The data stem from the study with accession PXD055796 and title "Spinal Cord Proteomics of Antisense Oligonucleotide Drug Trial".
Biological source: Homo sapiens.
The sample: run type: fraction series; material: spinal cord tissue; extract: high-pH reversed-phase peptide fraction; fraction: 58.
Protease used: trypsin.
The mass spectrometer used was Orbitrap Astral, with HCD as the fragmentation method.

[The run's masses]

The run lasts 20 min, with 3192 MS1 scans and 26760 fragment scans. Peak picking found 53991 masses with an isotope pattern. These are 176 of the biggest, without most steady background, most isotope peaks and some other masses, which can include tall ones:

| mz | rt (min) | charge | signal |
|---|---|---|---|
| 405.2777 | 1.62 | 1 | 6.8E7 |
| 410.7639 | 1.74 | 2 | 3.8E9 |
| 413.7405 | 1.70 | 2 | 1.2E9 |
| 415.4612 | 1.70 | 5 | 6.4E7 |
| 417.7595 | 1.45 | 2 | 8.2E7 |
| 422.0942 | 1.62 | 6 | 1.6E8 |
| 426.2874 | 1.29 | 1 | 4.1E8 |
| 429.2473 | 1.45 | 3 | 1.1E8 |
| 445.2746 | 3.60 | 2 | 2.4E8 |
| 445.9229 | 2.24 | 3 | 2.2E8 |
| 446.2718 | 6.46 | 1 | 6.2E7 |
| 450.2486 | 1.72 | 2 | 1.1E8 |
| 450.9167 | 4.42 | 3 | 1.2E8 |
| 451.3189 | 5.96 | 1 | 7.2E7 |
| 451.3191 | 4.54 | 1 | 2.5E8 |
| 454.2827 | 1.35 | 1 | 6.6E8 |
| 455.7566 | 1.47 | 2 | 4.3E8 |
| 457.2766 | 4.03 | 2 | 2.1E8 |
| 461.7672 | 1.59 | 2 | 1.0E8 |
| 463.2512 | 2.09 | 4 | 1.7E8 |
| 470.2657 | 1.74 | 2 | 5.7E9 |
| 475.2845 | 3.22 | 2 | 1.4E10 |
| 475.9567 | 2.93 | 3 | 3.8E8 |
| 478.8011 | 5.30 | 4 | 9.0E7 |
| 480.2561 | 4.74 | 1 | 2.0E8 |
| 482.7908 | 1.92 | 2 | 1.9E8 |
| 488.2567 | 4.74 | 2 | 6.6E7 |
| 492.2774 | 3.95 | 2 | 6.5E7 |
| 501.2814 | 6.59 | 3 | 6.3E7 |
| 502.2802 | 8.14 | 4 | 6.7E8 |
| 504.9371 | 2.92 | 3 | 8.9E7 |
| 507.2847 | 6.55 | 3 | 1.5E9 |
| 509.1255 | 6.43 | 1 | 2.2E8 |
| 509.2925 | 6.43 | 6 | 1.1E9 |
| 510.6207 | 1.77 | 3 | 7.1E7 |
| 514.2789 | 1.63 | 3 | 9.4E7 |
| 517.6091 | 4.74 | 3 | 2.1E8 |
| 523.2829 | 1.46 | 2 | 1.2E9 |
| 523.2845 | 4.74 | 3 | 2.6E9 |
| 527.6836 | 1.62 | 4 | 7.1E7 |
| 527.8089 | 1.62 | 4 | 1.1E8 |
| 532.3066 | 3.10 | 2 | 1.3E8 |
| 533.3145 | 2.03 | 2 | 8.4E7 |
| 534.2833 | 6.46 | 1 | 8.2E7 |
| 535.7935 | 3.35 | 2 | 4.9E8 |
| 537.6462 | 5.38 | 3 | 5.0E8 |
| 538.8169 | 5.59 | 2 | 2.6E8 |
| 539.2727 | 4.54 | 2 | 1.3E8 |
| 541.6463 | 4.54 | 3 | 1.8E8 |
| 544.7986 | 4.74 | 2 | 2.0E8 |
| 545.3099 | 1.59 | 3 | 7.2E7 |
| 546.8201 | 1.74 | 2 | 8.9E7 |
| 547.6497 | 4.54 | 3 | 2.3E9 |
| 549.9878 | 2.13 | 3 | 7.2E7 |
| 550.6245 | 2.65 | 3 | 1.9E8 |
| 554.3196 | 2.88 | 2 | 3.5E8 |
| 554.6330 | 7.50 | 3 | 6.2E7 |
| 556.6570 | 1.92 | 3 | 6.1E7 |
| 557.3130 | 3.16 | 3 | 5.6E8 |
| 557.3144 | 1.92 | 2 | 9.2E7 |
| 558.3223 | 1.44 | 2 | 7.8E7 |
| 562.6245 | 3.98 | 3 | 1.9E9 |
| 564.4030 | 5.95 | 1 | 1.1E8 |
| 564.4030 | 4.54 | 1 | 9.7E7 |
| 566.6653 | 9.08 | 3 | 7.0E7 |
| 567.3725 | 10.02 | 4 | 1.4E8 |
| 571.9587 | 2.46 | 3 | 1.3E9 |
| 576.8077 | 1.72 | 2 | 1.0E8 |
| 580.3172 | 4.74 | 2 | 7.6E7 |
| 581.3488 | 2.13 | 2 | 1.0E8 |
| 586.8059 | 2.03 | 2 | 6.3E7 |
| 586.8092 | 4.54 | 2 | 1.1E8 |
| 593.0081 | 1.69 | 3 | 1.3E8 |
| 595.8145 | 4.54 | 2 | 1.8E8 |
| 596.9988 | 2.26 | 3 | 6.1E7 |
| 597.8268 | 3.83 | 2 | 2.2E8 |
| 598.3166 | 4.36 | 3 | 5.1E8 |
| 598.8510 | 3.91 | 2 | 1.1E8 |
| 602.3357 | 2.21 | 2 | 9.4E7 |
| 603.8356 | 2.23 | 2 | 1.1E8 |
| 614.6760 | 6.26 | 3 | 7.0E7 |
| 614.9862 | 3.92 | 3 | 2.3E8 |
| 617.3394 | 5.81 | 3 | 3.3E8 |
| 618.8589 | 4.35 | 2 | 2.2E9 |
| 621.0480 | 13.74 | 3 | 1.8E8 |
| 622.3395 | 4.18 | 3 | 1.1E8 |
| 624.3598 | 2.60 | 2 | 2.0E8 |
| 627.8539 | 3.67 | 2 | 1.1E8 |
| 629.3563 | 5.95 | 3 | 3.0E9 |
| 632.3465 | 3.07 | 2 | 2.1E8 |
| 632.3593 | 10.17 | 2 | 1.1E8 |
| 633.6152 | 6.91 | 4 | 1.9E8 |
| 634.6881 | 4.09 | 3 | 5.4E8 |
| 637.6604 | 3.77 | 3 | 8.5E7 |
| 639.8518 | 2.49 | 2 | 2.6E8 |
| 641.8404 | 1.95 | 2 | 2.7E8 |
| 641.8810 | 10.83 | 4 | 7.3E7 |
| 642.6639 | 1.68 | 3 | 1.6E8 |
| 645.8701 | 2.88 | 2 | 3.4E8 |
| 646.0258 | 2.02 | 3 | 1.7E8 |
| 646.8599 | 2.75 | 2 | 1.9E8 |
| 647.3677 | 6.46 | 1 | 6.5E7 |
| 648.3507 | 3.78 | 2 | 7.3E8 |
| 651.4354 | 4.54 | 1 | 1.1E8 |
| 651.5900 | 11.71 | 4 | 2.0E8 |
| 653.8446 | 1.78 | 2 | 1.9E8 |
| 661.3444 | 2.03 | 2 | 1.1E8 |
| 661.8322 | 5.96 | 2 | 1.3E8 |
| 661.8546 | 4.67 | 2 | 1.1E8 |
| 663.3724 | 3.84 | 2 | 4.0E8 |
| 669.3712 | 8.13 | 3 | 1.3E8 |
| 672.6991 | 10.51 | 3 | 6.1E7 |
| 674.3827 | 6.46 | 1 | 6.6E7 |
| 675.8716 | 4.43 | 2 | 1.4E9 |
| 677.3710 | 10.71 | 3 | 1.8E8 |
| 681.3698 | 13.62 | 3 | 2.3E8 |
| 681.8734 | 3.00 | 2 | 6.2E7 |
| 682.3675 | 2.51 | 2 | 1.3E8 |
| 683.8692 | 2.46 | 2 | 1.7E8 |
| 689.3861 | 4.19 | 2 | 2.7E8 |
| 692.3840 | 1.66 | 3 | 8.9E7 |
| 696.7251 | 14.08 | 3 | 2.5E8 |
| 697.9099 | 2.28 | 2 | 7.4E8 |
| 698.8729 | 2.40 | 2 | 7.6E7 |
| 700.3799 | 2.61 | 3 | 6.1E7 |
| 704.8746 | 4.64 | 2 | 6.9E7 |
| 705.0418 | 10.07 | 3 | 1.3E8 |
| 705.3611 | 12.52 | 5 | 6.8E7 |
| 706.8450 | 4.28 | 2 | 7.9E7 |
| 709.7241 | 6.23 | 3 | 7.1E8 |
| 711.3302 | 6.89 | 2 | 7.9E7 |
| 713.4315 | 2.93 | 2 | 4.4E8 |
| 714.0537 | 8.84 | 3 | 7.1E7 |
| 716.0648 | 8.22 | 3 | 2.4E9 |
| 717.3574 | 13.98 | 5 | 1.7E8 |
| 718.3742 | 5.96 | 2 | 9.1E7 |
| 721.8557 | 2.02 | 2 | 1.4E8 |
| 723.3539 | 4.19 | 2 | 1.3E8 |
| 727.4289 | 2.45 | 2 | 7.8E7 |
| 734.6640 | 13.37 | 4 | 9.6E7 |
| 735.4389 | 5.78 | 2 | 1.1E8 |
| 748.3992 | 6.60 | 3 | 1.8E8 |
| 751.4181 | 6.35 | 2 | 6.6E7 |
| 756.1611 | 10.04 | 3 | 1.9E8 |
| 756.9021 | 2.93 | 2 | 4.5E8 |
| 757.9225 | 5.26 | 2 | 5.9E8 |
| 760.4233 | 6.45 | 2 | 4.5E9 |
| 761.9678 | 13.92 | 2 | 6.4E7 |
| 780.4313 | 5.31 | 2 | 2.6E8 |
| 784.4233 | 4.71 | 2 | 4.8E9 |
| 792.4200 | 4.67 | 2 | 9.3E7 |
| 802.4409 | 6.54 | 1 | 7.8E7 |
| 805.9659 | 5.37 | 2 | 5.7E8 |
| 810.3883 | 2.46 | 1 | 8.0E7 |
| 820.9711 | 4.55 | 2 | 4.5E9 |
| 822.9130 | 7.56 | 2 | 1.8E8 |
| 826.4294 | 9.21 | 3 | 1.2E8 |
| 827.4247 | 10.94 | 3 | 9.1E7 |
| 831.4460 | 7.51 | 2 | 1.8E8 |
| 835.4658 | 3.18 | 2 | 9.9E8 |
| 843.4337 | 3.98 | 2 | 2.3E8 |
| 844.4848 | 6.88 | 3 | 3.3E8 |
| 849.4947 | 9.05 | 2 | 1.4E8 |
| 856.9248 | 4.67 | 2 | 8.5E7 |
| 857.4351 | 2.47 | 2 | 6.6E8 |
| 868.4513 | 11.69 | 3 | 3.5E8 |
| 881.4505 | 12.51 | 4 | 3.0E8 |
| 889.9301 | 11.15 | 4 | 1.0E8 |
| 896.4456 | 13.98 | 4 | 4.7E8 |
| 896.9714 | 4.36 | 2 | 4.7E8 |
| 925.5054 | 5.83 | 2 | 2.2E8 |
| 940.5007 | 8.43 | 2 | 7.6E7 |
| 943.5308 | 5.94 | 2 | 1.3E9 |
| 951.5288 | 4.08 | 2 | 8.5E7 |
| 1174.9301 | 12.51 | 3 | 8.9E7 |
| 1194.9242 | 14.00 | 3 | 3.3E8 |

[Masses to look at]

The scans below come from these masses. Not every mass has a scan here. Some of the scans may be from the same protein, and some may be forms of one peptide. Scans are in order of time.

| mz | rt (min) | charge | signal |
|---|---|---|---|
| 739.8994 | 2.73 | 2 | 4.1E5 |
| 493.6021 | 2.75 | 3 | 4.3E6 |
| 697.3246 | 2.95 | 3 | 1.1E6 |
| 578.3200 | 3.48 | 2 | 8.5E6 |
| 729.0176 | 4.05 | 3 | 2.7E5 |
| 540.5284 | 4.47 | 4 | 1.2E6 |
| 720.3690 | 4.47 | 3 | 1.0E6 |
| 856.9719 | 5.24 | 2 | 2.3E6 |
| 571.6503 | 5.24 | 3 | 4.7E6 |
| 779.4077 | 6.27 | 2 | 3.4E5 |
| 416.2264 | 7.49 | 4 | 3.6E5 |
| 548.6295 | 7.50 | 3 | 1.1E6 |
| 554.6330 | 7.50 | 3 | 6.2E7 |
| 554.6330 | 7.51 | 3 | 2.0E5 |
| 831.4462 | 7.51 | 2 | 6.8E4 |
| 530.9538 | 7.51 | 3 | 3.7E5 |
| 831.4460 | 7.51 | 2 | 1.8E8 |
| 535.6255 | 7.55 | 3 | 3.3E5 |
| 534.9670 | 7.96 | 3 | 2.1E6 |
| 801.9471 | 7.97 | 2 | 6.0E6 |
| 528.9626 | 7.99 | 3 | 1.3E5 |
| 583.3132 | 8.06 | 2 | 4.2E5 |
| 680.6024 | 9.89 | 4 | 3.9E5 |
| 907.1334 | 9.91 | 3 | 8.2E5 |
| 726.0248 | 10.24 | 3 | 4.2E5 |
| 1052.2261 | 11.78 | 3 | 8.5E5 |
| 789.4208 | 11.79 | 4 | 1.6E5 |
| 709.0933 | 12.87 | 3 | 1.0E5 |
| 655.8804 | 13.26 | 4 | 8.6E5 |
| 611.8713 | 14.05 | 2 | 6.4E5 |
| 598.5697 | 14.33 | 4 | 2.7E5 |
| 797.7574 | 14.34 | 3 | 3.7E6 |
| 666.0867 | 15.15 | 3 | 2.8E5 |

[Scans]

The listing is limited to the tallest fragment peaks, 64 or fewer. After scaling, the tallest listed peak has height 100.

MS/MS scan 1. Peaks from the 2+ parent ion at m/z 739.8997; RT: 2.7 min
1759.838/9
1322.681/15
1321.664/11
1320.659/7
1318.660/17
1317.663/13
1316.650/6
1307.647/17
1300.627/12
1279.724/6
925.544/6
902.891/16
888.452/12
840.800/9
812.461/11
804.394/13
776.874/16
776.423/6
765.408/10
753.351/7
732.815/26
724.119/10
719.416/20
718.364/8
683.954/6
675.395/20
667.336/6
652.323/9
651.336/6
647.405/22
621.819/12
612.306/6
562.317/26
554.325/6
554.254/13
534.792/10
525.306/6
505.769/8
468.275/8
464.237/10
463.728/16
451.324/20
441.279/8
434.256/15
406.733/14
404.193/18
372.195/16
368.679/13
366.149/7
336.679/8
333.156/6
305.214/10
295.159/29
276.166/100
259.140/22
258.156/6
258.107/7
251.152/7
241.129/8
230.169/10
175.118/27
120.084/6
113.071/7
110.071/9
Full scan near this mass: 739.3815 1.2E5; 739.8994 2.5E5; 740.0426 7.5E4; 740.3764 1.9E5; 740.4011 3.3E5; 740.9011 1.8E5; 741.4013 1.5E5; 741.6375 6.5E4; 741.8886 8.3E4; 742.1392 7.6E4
Peptide call: [TMTpro]-EQLHLYDTR, 99%
Fragment annotation:
175.118: y1
276.166: y2
554.254: y4
667.336: y5
804.394: y6
434.256: b1
562.317: b2
675.395: b3
812.461: b4
406.733: b4^2
925.544: b5
258.156: y2-18
259.140: y2-17
647.405: a3
110.071: H immonium
305.214: cleaved tag

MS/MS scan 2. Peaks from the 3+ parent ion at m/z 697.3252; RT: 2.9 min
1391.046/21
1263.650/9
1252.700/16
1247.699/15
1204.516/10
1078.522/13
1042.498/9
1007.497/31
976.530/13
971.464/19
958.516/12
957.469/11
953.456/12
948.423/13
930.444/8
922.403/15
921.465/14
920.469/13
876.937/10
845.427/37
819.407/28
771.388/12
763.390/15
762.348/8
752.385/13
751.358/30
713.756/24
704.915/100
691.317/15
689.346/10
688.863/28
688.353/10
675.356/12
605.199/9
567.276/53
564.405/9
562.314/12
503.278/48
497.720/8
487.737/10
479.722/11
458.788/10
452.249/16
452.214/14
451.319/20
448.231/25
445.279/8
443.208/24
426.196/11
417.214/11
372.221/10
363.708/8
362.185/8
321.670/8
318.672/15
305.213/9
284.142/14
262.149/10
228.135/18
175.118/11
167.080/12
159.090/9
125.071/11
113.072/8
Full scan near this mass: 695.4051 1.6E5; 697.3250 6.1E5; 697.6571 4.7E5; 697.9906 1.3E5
Peptide call: [TMTpro]-M[Oxidation]DPSTC[Carbamidomethyl]ASTGSVQWSR, 99%
Fragment annotation:
175.118: y1
262.149: y2
448.231: y3
675.356: y5
819.407: y7
920.469: y8
1007.497: y9
1078.522: y10
762.348: y14^2
452.249: b1
567.276: b2
751.358: b4
452.214: y8-17^2
503.278: b2-64
691.317: parent-18^3
159.090: W immonium
305.213: cleaved tag
921.465: y8 iso1

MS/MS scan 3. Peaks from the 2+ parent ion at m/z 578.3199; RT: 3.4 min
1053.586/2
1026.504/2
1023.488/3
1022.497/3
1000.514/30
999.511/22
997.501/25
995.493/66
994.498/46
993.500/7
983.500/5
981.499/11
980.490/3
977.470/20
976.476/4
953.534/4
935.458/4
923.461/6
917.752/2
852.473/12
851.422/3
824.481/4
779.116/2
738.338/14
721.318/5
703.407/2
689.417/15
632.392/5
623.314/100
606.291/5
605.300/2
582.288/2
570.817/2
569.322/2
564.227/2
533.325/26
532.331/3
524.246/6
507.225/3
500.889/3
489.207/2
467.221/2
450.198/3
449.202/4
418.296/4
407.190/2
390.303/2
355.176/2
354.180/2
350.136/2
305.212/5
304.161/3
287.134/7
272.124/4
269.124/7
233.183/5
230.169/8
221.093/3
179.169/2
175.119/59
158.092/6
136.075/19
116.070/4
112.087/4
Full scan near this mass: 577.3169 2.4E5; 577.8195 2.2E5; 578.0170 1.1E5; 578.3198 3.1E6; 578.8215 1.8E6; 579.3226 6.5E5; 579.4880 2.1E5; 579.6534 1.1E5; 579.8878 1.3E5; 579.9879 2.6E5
Peptide call: [TMTpro]-IDVGYER, 99%
Fragment annotation:
175.119: y1
304.161: y2
467.221: y3
524.246: y4
623.314: y5
738.338: y6
418.296: b1
533.325: b2
632.392: b3
689.417: b4
852.473: b5
158.092: y1-17
287.134: y2-17
450.198: y3-17
507.225: y4-17
605.300: y5-18
606.291: y5-17
721.318: y6-17
390.303: a1
824.481: a5
221.093: int(GY)
272.124: int(DVG)
350.136: int(GYE)
449.202: int(VGYE)
112.087: R-17 immonium
136.075: Y immonium
305.212: cleaved tag

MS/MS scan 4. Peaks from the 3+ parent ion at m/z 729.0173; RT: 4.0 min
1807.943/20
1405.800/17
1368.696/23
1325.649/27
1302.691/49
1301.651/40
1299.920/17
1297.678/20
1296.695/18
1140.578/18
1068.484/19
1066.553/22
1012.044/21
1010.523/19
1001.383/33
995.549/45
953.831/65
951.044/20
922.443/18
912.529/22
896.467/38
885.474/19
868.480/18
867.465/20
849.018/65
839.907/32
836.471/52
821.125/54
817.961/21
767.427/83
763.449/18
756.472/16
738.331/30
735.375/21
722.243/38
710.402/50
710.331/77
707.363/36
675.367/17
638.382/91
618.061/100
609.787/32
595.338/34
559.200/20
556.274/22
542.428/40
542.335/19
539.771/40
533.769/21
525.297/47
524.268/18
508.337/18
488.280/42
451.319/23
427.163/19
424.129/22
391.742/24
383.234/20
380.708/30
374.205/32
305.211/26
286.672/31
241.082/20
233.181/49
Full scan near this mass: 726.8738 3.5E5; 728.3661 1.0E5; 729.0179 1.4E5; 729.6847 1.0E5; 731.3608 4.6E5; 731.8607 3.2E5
Peptide call: [TMTpro]-YGLEEC[Carbamidomethyl]TC[Carbamidomethyl]ASSDGK[TMTpro], 99%
Fragment annotation:
451.319: y1
508.337: y2
710.402: y4
868.480: y6
525.297: b2
638.382: b3
767.427: b4
896.467: b5
556.274: y8-18^2

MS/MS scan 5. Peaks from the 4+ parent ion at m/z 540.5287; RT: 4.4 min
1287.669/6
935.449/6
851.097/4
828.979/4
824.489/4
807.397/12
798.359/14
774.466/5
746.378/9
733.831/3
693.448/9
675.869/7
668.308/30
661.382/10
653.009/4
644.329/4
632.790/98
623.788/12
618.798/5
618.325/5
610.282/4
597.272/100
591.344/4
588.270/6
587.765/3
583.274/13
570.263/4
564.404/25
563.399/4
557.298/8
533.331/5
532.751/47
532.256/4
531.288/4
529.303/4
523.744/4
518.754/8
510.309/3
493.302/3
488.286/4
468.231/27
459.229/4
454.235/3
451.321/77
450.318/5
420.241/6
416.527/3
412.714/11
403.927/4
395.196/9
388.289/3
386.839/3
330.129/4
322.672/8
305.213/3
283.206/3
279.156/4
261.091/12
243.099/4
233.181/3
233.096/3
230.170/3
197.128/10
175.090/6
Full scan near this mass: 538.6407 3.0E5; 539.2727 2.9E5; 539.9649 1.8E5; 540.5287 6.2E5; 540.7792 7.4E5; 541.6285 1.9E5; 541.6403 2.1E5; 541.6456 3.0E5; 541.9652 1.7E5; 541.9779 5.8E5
Peptide call: [TMTpro]-DHSYQEEAAMELK[TMTpro], 99%
Fragment annotation:
451.321: y1
564.404: y2
693.448: y3
824.489: y4
420.241: b1
557.298: b2
279.156: b2^2
644.329: b3
322.672: b3^2
807.397: b4
935.449: b5
468.231: b5^2
532.751: b6^2
597.272: b7^2
632.790: b8^2
668.308: b9^2
733.831: b10^2
798.359: b11^2
395.196: b4-18^2
459.229: b5-18^2
523.744: b6-18^2
588.270: b7-18^2
623.788: b8-18^2
529.303: a2
233.096: int(ME-28)
261.091: int(ME)
330.129: int(EEA)
305.213: cleaved tag

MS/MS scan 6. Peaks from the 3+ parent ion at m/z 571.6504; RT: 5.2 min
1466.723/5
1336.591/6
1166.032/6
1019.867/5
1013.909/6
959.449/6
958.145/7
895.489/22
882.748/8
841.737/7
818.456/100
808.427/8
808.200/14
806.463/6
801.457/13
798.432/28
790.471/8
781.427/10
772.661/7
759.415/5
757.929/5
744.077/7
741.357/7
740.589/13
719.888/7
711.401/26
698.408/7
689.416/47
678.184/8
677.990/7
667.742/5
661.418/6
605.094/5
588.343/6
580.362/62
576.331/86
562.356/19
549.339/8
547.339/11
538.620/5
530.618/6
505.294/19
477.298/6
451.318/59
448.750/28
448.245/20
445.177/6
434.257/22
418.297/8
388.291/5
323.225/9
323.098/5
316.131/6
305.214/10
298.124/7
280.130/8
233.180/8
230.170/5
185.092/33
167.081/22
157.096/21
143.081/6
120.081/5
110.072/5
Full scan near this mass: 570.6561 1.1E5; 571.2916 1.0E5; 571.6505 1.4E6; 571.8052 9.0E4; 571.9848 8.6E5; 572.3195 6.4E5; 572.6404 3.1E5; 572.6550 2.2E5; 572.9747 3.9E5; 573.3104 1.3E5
Peptide call: [TMTpro]-EAALEPSMEK[TMTpro], 99%
Fragment annotation:
451.318: y1
580.362: y2
711.401: y3
798.432: y4
895.489: y5
448.245: y5^2
434.257: b1
505.294: b2
576.331: b3
689.416: b4
818.456: b5
562.356: y2-18
477.298: a2
661.418: a4
143.081: int(AA)
157.096: int(PS-28)
167.081: int(PS-18)
185.092: int(PS)
298.124: int(PSM-18)
316.131: int(PSM)
445.177: int(EPSM)
305.214: cleaved tag

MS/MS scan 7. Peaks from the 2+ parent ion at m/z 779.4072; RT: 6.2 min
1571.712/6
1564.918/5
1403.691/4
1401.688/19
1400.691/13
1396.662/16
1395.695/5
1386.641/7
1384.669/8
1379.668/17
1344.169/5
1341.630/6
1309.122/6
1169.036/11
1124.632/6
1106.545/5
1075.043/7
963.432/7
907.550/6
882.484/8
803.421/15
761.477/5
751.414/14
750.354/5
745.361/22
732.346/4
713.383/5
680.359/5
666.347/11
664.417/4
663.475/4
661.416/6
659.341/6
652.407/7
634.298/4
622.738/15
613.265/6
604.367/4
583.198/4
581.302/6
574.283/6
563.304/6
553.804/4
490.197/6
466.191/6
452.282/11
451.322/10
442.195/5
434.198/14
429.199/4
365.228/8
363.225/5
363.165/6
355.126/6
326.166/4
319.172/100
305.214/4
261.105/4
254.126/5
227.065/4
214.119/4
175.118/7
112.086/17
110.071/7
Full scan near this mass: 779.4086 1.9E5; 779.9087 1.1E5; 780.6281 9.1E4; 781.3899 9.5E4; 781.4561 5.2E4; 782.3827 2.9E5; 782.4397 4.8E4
Peptide call: [TMTpro]-FVTETLEDGSR, 99%
Fragment annotation:
175.118: y1
319.172: y3
434.198: y4
1106.545: y10
452.282: b1
652.407: b3
882.484: b5
1124.632: b7
112.086: R-17 immonium
305.214: cleaved tag

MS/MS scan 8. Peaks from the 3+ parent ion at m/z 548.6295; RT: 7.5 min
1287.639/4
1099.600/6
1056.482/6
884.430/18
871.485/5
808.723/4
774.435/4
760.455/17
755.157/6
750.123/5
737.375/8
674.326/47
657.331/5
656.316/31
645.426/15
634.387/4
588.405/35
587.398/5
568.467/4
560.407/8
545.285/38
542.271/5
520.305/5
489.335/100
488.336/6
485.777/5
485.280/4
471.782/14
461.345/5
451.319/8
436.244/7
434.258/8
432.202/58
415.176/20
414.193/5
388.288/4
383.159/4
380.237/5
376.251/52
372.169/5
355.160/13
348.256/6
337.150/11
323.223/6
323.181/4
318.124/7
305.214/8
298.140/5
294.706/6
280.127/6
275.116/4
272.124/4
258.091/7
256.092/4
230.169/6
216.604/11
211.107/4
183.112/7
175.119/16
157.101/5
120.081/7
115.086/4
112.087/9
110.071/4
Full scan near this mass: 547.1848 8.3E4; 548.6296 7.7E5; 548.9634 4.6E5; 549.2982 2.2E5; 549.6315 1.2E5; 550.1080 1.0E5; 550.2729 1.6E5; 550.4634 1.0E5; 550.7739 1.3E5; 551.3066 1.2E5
Peptide call: [TMTpro]-ALVGDE[Dehydrated]VELPC[Carbamidomethyl]R, 90%
Fragment annotation:
175.119: y1
432.202: y3
216.604: y3^2
545.285: y4
674.326: y5
884.430: y7
1056.482: y9
376.251: b1
489.335: b2
588.405: b3
645.426: b4
760.455: b5
871.485: b6
1099.600: b8
318.124: y2-17
414.193: y3-18
415.176: y3-17
656.316: y5-18
348.256: a1
461.345: a2
560.407: a3
183.112: int(E[Dehydrated]V-28)
211.107: int(E[Dehydrated]V)
258.091: int(PC[Carbamidomethyl])
272.124: int(VGD)
383.159: int(VGDE[Dehydrated])
112.087: R-17 immonium
305.214: cleaved tag

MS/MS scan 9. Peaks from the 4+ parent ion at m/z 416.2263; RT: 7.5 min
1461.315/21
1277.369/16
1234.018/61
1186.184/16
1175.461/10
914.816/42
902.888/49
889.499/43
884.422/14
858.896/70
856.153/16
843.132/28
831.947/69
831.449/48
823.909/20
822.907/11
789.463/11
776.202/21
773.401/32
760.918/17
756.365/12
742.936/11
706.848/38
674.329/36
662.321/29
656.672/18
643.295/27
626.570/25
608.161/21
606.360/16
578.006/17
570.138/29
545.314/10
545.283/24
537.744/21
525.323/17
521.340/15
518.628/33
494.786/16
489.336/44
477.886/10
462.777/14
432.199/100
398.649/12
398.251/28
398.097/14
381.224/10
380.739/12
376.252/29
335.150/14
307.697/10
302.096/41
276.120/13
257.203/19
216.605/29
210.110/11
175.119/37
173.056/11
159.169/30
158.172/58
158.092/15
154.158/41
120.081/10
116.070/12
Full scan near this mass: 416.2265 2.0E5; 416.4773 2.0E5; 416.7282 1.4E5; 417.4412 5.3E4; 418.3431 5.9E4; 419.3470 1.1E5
Compared with scan 8, this peptide measures about 18.01 Da heavier. The peaks in common include scan 8's b1, b2, y1, y3, y3^2, y4 and y5. Shifted by that mass: that scan's b6 to 889.499.
Peptide call: [TMTpro]-ALVGDEVELPC[Carbamidomethyl]R, 99%
Fragment annotation:
175.119: y1
335.150: y2
432.199: y3
216.605: y3^2
545.283: y4
674.329: y5
773.401: y6
537.744: y9^2
376.252: b1
489.336: b2
889.499: b6
158.092: y1-17
756.365: y6-17
884.422: y7-18
831.449: parent^2
302.096: int(GDE)
831.947: parent^2 iso1

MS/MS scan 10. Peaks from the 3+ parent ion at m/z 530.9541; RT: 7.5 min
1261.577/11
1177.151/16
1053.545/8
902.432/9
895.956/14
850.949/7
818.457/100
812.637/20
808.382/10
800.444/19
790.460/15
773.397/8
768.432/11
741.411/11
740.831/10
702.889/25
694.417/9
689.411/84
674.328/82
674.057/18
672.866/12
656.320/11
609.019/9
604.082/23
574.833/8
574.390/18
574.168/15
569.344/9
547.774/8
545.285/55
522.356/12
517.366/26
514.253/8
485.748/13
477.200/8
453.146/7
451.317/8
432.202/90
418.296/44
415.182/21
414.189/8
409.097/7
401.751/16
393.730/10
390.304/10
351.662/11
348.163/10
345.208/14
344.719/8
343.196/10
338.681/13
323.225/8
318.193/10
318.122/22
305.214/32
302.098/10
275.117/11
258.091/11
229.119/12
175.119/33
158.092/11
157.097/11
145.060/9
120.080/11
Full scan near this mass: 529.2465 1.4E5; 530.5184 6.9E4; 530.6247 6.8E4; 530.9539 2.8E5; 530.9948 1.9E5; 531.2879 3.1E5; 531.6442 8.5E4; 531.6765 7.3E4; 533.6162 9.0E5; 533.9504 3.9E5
Compared with scan 9, the neutral mass is about 71.04 Da lighter. The two peak together, so the shorter may have broken off the longer in the ion source. The peaks in common include scan 9's y1, y3, y4, y5 and y6. Shifted by that mass: scan 9's b2 to 418.296 (b1 here), b6 to 818.457 (b5 here).
Peptide call: [TMTpro]-LVGDEVELPC[Carbamidomethyl]R, 99%
Fragment annotation:
175.119: y1
432.202: y3
545.285: y4
674.328: y5
773.397: y6
902.432: y7
418.296: b1
517.366: b2
574.390: b3
689.411: b4
818.457: b5
158.092: y1-17
318.122: y2-17
414.189: y3-18
415.182: y3-17
656.320: y5-18
800.444: b5-18
390.304: a1
790.460: a5
157.097: int(VG)
229.119: int(EV)
258.091: int(PC[Carbamidomethyl])
302.098: int(GDE)
305.214: cleaved tag

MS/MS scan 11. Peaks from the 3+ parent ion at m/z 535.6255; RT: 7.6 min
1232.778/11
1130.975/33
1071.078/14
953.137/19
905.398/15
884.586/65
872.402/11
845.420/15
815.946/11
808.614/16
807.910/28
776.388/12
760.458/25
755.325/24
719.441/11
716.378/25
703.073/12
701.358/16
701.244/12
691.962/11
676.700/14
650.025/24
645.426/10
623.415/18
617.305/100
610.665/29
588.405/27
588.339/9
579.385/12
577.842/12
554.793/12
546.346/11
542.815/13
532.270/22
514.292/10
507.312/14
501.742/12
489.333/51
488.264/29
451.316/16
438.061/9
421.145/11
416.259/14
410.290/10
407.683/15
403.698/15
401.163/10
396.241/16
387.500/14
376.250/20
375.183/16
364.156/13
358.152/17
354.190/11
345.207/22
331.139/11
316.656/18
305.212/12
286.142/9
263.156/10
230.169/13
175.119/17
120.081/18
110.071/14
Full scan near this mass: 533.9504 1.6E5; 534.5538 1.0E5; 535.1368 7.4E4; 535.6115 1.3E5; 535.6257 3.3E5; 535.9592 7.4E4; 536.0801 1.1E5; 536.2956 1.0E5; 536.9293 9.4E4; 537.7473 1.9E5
Relative to scan 9, the neutral mass is about 57.02 Da lighter. Shared peaks include that scan's b1, b2 and y1. Shifted by that mass: scan 9's y3 to 375.183, y4 to 488.264, y5 to 617.305, y6 to 716.378.
Peptide call: [TMTpro]-ALVGDEVELPCR, 99%
Fragment annotation:
175.119: y1
375.183: y3
488.264: y4
617.305: y5
716.378: y6
845.420: y7
376.250: b1
489.333: b2
588.405: b3
645.426: b4
760.458: b5
358.152: y3-17
305.212: cleaved tag

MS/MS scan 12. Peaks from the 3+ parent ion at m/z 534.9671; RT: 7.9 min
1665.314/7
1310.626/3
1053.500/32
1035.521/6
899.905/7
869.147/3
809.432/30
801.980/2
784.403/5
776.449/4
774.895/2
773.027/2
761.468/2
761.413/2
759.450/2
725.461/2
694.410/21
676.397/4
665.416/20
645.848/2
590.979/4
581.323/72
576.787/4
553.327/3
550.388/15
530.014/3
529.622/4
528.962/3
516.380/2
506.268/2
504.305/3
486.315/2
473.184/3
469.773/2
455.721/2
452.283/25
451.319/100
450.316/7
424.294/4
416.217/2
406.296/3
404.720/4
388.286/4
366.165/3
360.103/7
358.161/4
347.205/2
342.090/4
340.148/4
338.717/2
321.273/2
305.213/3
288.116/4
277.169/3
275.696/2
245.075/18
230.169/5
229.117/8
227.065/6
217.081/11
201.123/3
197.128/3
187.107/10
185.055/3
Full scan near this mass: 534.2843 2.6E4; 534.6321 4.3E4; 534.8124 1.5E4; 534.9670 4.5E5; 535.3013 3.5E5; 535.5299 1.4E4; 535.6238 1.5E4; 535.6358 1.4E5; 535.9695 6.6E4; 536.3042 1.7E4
Peptide call: [TMTpro]-FELDEDVK[TMTpro], 99%
Fragment annotation:
451.319: y1
550.388: y2
275.696: y2^2
665.416: y3
452.283: b1
581.323: b2
694.410: b3
809.432: b4
1053.500: b6
776.449: y4-18
676.397: b3-18
424.294: a1
553.327: a2
528.962: parent-18^3
201.123: int(LD-28)
217.081: int(DE-28)
227.065: int(DE-18)
229.117: int(LD)
245.075: int(DE)
340.148: int(ELD-18)
342.090: int(DED-18)
358.161: int(ELD)
360.103: int(DED)
473.184: int(LDED)
305.213: cleaved tag

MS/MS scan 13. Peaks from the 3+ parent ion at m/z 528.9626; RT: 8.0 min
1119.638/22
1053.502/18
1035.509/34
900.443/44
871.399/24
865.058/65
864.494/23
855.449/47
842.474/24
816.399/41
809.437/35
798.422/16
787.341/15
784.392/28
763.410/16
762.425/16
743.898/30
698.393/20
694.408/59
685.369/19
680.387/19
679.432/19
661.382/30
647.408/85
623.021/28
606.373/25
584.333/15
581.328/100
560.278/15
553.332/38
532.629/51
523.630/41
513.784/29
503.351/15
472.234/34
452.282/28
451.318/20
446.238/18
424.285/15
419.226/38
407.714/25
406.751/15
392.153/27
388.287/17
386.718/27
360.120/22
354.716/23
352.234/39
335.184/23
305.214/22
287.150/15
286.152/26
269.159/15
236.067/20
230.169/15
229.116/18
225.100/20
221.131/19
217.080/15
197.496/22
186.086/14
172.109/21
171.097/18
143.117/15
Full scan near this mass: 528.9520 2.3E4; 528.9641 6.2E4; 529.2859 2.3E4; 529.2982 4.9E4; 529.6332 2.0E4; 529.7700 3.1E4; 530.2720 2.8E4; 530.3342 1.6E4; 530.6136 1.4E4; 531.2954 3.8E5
Against scan 12, the neutral mass is about 18.01 Da lighter. Shared peaks include scan 12's b1, b2, b3, b4 and y1. Moved by the same mass: that scan's b6 to 1035.509, y3 to 647.408.
Peptide call: [TMTpro]-FELDED[Dehydrated]VK[TMTpro], 85%; else other, 15%
Fragment annotation:
451.318: y1
647.408: y3
446.238: y5^2
452.282: b1
581.328: b2
694.408: b3
809.437: b4
1035.509: b6
424.285: a1
553.332: a2
305.214: cleaved tag

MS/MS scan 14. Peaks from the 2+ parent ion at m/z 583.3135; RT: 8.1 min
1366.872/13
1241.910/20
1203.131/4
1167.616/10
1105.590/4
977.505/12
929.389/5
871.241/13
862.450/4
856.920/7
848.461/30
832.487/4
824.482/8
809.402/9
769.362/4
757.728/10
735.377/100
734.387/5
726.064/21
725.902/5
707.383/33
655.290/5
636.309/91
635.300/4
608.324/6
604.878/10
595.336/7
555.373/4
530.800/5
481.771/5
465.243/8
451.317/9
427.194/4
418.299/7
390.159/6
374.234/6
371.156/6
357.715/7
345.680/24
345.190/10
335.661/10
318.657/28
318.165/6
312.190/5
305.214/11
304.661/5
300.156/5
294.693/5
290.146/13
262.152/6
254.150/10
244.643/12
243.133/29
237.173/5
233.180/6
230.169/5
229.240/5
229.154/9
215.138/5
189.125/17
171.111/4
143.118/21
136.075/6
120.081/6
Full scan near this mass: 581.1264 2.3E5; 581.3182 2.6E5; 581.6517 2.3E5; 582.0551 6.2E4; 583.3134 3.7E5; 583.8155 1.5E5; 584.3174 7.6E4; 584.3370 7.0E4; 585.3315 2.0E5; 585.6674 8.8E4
Peptide call: [TMTpro]-C[Carbamidomethyl]NGVLEGI, 95%
Fragment annotation:
189.125: y2
318.165: y3
465.243: b1
636.309: b3
735.377: b4
848.461: b5
977.505: b6
171.111: y2-18
300.156: y3-18
707.383: a4
305.214: cleaved tag

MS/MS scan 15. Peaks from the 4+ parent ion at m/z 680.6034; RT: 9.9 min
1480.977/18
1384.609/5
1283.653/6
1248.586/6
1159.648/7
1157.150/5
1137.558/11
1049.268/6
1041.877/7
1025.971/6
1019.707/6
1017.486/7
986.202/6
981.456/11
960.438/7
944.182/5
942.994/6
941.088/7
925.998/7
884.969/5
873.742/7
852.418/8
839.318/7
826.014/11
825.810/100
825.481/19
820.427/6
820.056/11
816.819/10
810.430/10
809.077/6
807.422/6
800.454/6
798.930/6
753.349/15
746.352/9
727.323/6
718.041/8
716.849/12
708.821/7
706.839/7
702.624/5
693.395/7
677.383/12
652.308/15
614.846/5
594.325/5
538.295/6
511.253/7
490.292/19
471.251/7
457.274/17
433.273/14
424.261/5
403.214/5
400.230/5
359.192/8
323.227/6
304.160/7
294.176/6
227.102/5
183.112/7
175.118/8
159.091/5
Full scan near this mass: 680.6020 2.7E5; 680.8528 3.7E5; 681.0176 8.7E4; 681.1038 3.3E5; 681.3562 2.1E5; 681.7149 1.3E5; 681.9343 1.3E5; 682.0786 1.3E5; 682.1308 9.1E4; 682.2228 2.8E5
Peptide call: [TMTpro]-QGPVNLLSDPEQGVEVTGQYER, 99%
Fragment annotation:
175.118: y1
304.160: y2
652.308: y5
753.349: y6
852.418: y7
981.456: y8
1137.558: y10
746.352: y13^2
1017.486: y18^2
433.273: b1
490.292: b2
800.454: b5
1248.586: y11-17

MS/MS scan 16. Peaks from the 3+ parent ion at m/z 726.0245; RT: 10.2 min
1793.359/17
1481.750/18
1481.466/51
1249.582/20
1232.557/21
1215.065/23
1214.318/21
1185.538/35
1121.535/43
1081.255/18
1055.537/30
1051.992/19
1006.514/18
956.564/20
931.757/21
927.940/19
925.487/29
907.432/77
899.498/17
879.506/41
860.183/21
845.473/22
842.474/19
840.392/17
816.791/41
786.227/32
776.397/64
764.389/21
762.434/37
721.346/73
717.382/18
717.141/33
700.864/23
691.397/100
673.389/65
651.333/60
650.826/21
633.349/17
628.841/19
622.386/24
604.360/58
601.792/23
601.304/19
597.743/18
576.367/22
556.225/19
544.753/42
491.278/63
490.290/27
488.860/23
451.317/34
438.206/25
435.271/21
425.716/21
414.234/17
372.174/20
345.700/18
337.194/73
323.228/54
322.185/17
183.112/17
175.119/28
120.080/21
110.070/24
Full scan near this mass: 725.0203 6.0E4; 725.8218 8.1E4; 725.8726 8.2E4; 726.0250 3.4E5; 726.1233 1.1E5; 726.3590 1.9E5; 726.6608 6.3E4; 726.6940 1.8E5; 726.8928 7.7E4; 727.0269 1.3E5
Peptide call: [TMTpro]-GEISATQDVMM[Oxidation]EEIFR, 90%; else [TMTpro]-GEISATQDVM[Oxidation]MEEIFR, 5%
Fragment annotation (first sequence):
175.119: y1
322.185: y2
435.271: y3
840.392: y6
1185.538: y9
491.278: b2
604.360: b3
691.397: b4
762.434: b5
776.397: y6-64
907.432: y7-64
1121.535: y9-64
1249.582: y10-64
673.389: b4-18
845.473: b6-18
576.367: a3
372.174: int(EEI)
120.080: F immonium

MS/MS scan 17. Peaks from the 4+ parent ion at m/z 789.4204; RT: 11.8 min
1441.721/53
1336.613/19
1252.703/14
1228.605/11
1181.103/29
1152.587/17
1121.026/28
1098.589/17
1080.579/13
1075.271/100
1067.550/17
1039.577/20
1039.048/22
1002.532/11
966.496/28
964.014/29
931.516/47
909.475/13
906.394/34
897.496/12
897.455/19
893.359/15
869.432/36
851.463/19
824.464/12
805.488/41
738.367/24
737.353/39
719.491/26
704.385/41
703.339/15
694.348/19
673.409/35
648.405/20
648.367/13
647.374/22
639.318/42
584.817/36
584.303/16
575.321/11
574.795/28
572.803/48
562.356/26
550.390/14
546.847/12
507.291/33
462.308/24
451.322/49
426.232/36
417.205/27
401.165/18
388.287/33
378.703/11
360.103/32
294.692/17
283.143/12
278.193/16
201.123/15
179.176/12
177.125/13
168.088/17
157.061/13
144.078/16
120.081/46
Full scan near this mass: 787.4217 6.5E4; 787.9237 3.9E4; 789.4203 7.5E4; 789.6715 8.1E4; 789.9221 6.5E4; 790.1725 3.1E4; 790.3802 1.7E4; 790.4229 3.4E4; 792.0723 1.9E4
Peptide call: [TMTpro]-GVEGGFDLSEEK[TMTpro]FELDEDVK[TMTpro], 90%
Fragment annotation:
451.322: y1
550.390: y2
909.475: y5
1152.587: y14^2
647.374: b4
704.385: b5
851.463: b6
966.496: b7
1002.532: b13^2
1181.103: b16^2
562.356: a3
120.081: F immonium

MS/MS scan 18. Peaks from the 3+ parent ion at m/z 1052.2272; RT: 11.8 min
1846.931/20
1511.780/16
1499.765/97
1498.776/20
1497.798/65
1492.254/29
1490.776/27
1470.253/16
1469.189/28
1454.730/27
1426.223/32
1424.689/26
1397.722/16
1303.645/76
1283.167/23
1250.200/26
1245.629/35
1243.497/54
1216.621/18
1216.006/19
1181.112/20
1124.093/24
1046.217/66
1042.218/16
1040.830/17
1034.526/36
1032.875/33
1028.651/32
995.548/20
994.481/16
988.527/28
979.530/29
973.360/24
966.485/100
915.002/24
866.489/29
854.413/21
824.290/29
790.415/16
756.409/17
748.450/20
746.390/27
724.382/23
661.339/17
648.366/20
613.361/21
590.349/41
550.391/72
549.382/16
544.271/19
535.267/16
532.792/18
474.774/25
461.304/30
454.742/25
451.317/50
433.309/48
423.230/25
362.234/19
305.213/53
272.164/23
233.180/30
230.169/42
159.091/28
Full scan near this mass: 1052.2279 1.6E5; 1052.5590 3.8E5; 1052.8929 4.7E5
Same neutral mass as scan 17, at another charge and at about the same time. The peaks in common include that scan's b7, b16^2, y1 and y2.
Peptide call: [TMTpro]-GVEGGFDLSEEK[TMTpro]FELDEDVK[TMTpro], 85%; else other, 15%
Fragment annotation:
451.317: y1
550.391: y2
1283.167: y17^2
362.234: b1
461.304: b2
590.349: b3
966.485: b7
1424.689: b11
1181.112: b16^2
1245.629: b17^2
433.309: a2
1046.217: parent-18^3
305.213: cleaved tag

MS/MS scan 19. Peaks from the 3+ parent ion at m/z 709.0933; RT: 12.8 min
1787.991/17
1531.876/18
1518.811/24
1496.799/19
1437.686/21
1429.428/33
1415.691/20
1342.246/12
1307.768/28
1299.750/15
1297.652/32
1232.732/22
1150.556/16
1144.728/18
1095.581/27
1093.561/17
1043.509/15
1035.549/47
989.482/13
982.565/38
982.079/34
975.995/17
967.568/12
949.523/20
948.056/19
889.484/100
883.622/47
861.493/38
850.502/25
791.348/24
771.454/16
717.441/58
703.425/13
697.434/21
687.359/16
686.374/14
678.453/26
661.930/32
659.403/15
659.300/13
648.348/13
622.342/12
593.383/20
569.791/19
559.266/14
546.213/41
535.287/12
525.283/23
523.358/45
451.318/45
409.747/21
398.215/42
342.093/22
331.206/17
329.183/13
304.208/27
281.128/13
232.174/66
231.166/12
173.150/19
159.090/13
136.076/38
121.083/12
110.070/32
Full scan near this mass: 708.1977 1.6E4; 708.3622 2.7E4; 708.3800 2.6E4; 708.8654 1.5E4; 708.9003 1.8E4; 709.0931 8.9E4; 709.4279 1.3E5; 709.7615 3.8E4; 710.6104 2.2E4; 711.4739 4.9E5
Peptide call: [TMTpro]-VFDAIMNFK[TMTpro]K[TMTpro], 99%
Fragment annotation:
451.318: y1
883.622: y2
1144.728: y4
861.493: y9^2
850.502: b5
1095.581: b7
523.358: a2
703.425: parent-17^3

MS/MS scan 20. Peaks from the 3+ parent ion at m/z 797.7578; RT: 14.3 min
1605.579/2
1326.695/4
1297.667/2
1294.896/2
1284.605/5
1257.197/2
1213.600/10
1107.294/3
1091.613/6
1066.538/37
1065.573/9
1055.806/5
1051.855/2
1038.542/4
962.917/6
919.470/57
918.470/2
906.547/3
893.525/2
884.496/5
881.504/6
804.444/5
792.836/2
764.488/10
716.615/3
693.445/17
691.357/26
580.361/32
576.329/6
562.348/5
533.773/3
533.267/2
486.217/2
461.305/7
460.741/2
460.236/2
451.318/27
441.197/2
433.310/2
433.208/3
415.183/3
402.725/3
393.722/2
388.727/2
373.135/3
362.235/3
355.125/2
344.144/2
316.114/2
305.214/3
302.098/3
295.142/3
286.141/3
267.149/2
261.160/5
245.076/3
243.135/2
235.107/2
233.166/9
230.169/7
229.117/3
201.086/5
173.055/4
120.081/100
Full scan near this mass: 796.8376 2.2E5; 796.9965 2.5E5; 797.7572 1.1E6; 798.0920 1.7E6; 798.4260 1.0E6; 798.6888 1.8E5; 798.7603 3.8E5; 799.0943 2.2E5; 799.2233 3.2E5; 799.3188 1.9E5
Peptide call: [TMTpro]-GVDDLDFFIGDEAIEK[TMTpro], 99%
Fragment annotation:
451.318: y1
580.361: y2
693.445: y3
764.488: y4
893.525: y5
1065.573: y7
362.235: b1
461.305: b2
576.329: b3
691.357: b4
804.444: b5
919.470: b6
1066.538: b7
1213.600: b8
1326.695: b9
562.348: y2-18
433.310: a2
1038.542: a7
173.055: int(GD)
201.086: int(EA)
229.117: int(DL)
233.166: int(FI-28)
243.135: int(IE)
245.076: int(DE)
261.160: int(FI)
267.149: int(FF-28)
286.141: int(IGD)
295.142: int(FF)
302.098: int(GDE)
316.114: int(DEA)
344.144: int(DDL)
373.135: int(GDEA)
415.183: int(IGDE)
433.208: int(FIGD)
120.081: F immonium
305.214: cleaved tag

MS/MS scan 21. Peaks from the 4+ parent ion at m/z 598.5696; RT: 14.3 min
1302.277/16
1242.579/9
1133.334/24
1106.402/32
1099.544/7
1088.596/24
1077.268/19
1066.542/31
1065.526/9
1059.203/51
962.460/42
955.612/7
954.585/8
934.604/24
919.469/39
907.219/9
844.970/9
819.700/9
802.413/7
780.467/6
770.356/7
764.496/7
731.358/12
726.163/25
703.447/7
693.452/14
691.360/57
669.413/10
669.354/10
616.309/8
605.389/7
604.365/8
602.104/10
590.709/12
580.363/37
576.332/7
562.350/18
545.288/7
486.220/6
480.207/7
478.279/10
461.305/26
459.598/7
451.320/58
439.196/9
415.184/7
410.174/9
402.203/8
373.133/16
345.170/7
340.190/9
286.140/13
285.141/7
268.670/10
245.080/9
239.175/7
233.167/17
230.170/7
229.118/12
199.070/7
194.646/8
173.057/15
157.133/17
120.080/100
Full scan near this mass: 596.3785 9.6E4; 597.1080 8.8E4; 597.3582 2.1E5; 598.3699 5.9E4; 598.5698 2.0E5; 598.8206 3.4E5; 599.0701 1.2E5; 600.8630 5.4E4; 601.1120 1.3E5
The same neutral mass as scan 20, in a different charge state and at about the same time. Recurring here: scan 20's b2, b3, b4, b6, b7, y1, y2 and y3.
Peptide call: [TMTpro]-GVDDLDFFIGDEAIEK[TMTpro], 99%
Fragment annotation:
451.320: y1
580.363: y2
693.452: y3
461.305: b2
576.332: b3
691.360: b4
919.469: b6
1066.542: b7
562.350: y2-18
286.140: int(IGD)
410.174: int(DFF)
415.184: int(IGDE)
120.080: F immonium

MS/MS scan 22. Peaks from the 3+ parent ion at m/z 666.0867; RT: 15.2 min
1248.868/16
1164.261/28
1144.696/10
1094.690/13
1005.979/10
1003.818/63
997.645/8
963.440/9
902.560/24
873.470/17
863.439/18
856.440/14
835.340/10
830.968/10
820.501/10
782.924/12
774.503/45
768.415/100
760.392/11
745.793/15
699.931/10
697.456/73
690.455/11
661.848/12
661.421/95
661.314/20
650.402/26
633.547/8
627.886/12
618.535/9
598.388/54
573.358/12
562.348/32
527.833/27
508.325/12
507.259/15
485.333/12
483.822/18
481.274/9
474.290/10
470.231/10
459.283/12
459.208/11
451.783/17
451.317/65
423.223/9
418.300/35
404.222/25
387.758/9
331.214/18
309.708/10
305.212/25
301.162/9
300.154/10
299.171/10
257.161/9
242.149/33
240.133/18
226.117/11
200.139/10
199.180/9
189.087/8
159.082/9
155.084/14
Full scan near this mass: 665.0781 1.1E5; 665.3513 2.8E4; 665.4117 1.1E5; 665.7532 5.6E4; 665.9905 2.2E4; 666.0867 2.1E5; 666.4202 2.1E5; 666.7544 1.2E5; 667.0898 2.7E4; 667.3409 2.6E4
Peptide call: [TMTpro]-ISGVLQLGNIVFK[TMTpro], 99%
Fragment annotation:
451.317: y1
598.388: y2
697.456: y3
1094.690: y7
418.300: b1
562.348: b3
661.421: b4
774.503: b5
902.560: b6
299.171: int(QLG)
305.212: cleaved tag

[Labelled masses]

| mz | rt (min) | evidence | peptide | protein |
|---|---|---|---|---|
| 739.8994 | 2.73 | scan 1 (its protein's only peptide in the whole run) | [TMTpro]-EQLHLYDTR | NKIRAS1 (rests on one peptide) |
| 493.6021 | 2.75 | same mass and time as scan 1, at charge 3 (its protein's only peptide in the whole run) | [TMTpro]-EQLHLYDTR | NKIRAS1 (rests on one peptide) |
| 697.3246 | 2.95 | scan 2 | [TMTpro]-M[Oxidation]DPSTC[Carbamidomethyl]ASTGSVQWSR | ADAM10 |
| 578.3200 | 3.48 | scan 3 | [TMTpro]-IDVGYER | ACTR3 (or a close relative) |
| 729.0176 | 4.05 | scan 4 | [TMTpro]-YGLEEC[Carbamidomethyl]TC[Carbamidomethyl]ASSDGK[TMTpro] | ADAM10 |
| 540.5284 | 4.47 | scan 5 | [TMTpro]-DHSYQEEAAMELK[TMTpro] | MOG |
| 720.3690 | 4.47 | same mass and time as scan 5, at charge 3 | [TMTpro]-DHSYQEEAAMELK[TMTpro] | MOG |
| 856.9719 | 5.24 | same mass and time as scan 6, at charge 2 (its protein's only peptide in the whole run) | [TMTpro]-EAALEPSMEK[TMTpro] | GHITM (rests on one peptide) |
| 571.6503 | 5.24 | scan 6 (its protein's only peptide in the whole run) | [TMTpro]-EAALEPSMEK[TMTpro] | GHITM (rests on one peptide) |
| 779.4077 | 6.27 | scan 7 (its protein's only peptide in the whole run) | [TMTpro]-FVTETLEDGSR | TEX10 (rests on one peptide) |
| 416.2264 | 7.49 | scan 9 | [TMTpro]-ALVGDEVELPC[Carbamidomethyl]R | MOG |
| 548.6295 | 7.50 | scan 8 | [TMTpro]-ALVGDE[Dehydrated]VELPC[Carbamidomethyl]R | MOG |
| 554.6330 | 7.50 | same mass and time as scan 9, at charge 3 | [TMTpro]-ALVGDEVELPC[Carbamidomethyl]R | MOG |
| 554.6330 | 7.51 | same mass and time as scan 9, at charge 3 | [TMTpro]-ALVGDEVELPC[Carbamidomethyl]R | MOG |
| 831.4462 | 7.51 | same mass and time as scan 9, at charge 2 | [TMTpro]-ALVGDEVELPC[Carbamidomethyl]R | MOG |
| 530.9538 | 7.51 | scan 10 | [TMTpro]-LVGDEVELPC[Carbamidomethyl]R | MOG |
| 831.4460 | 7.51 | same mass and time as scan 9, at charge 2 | [TMTpro]-ALVGDEVELPC[Carbamidomethyl]R | MOG |
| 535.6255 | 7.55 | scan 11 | [TMTpro]-ALVGDEVELPCR | MOG |
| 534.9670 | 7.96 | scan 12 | [TMTpro]-FELDEDVK[TMTpro] | USP5 |
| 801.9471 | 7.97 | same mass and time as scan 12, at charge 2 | [TMTpro]-FELDEDVK[TMTpro] | USP5 |
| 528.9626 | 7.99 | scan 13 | [TMTpro]-FELDED[Dehydrated]VK[TMTpro] | USP5 |
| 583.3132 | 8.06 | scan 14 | [TMTpro]-C[Carbamidomethyl]NGVLEGI | MYH9 (or a close relative) |
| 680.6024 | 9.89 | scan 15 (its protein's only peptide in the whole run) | [TMTpro]-QGPVNLLSDPEQGVEVTGQYER | ITIH4 (rests on one peptide) |
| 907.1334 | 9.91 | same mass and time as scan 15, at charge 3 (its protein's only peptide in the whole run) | [TMTpro]-QGPVNLLSDPEQGVEVTGQYER | ITIH4 (rests on one peptide) |
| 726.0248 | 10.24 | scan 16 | [TMTpro]-GEISATQDVMM[Oxidation]EEIFR (site uncertain) | BLMH |
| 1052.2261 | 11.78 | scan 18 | [TMTpro]-GVEGGFDLSEEK[TMTpro]FELDEDVK[TMTpro] | USP5 |
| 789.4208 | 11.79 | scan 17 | [TMTpro]-GVEGGFDLSEEK[TMTpro]FELDEDVK[TMTpro] | USP5 |
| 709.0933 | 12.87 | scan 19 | [TMTpro]-VFDAIMNFK[TMTpro]K[TMTpro] | EEF2 |
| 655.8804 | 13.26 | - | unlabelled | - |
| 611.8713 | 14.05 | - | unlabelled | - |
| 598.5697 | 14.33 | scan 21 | [TMTpro]-GVDDLDFFIGDEAIEK[TMTpro] | ACTR3 |
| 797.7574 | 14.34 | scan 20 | [TMTpro]-GVDDLDFFIGDEAIEK[TMTpro] | ACTR3 |
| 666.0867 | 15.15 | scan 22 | [TMTpro]-ISGVLQLGNIVFK[TMTpro] | MYH9 |

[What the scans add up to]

- Scans 2 and 4: 2 peptides of Disintegrin and metalloproteinase domain-containing protein 10 (ADAM10, O14672). These scans cover residues 575-588 and 602-617 of its 748 residues.
- Scans 3, 20 and 21: 2 peptides of Actin-related protein 3 (ACTR3, P61158). These scans cover residues 54-69 and 269-275 of its 418 residues. 1 of the peptides could also come from a close relative.
- Scans 5, 8, 9, 10 and 11: 3 peptides of Myelin-oligodendrocyte glycoprotein (MOG, Q16653). These scans cover residues 43-54 and 131-143 of its 247 residues.
- Scans 12, 13, 17 and 18: 2 peptides of Ubiquitin carboxyl-terminal hydrolase 5 (USP5, P45974). These scans cover residues 102-121 of its 858 residues.
- Scans 14 and 22: 2 peptides of Myosin-9 (MYH9, P35579). These scans cover residues 343-355 and 694-701 of its 1960 residues. 1 of the peptides could also come from a close relative.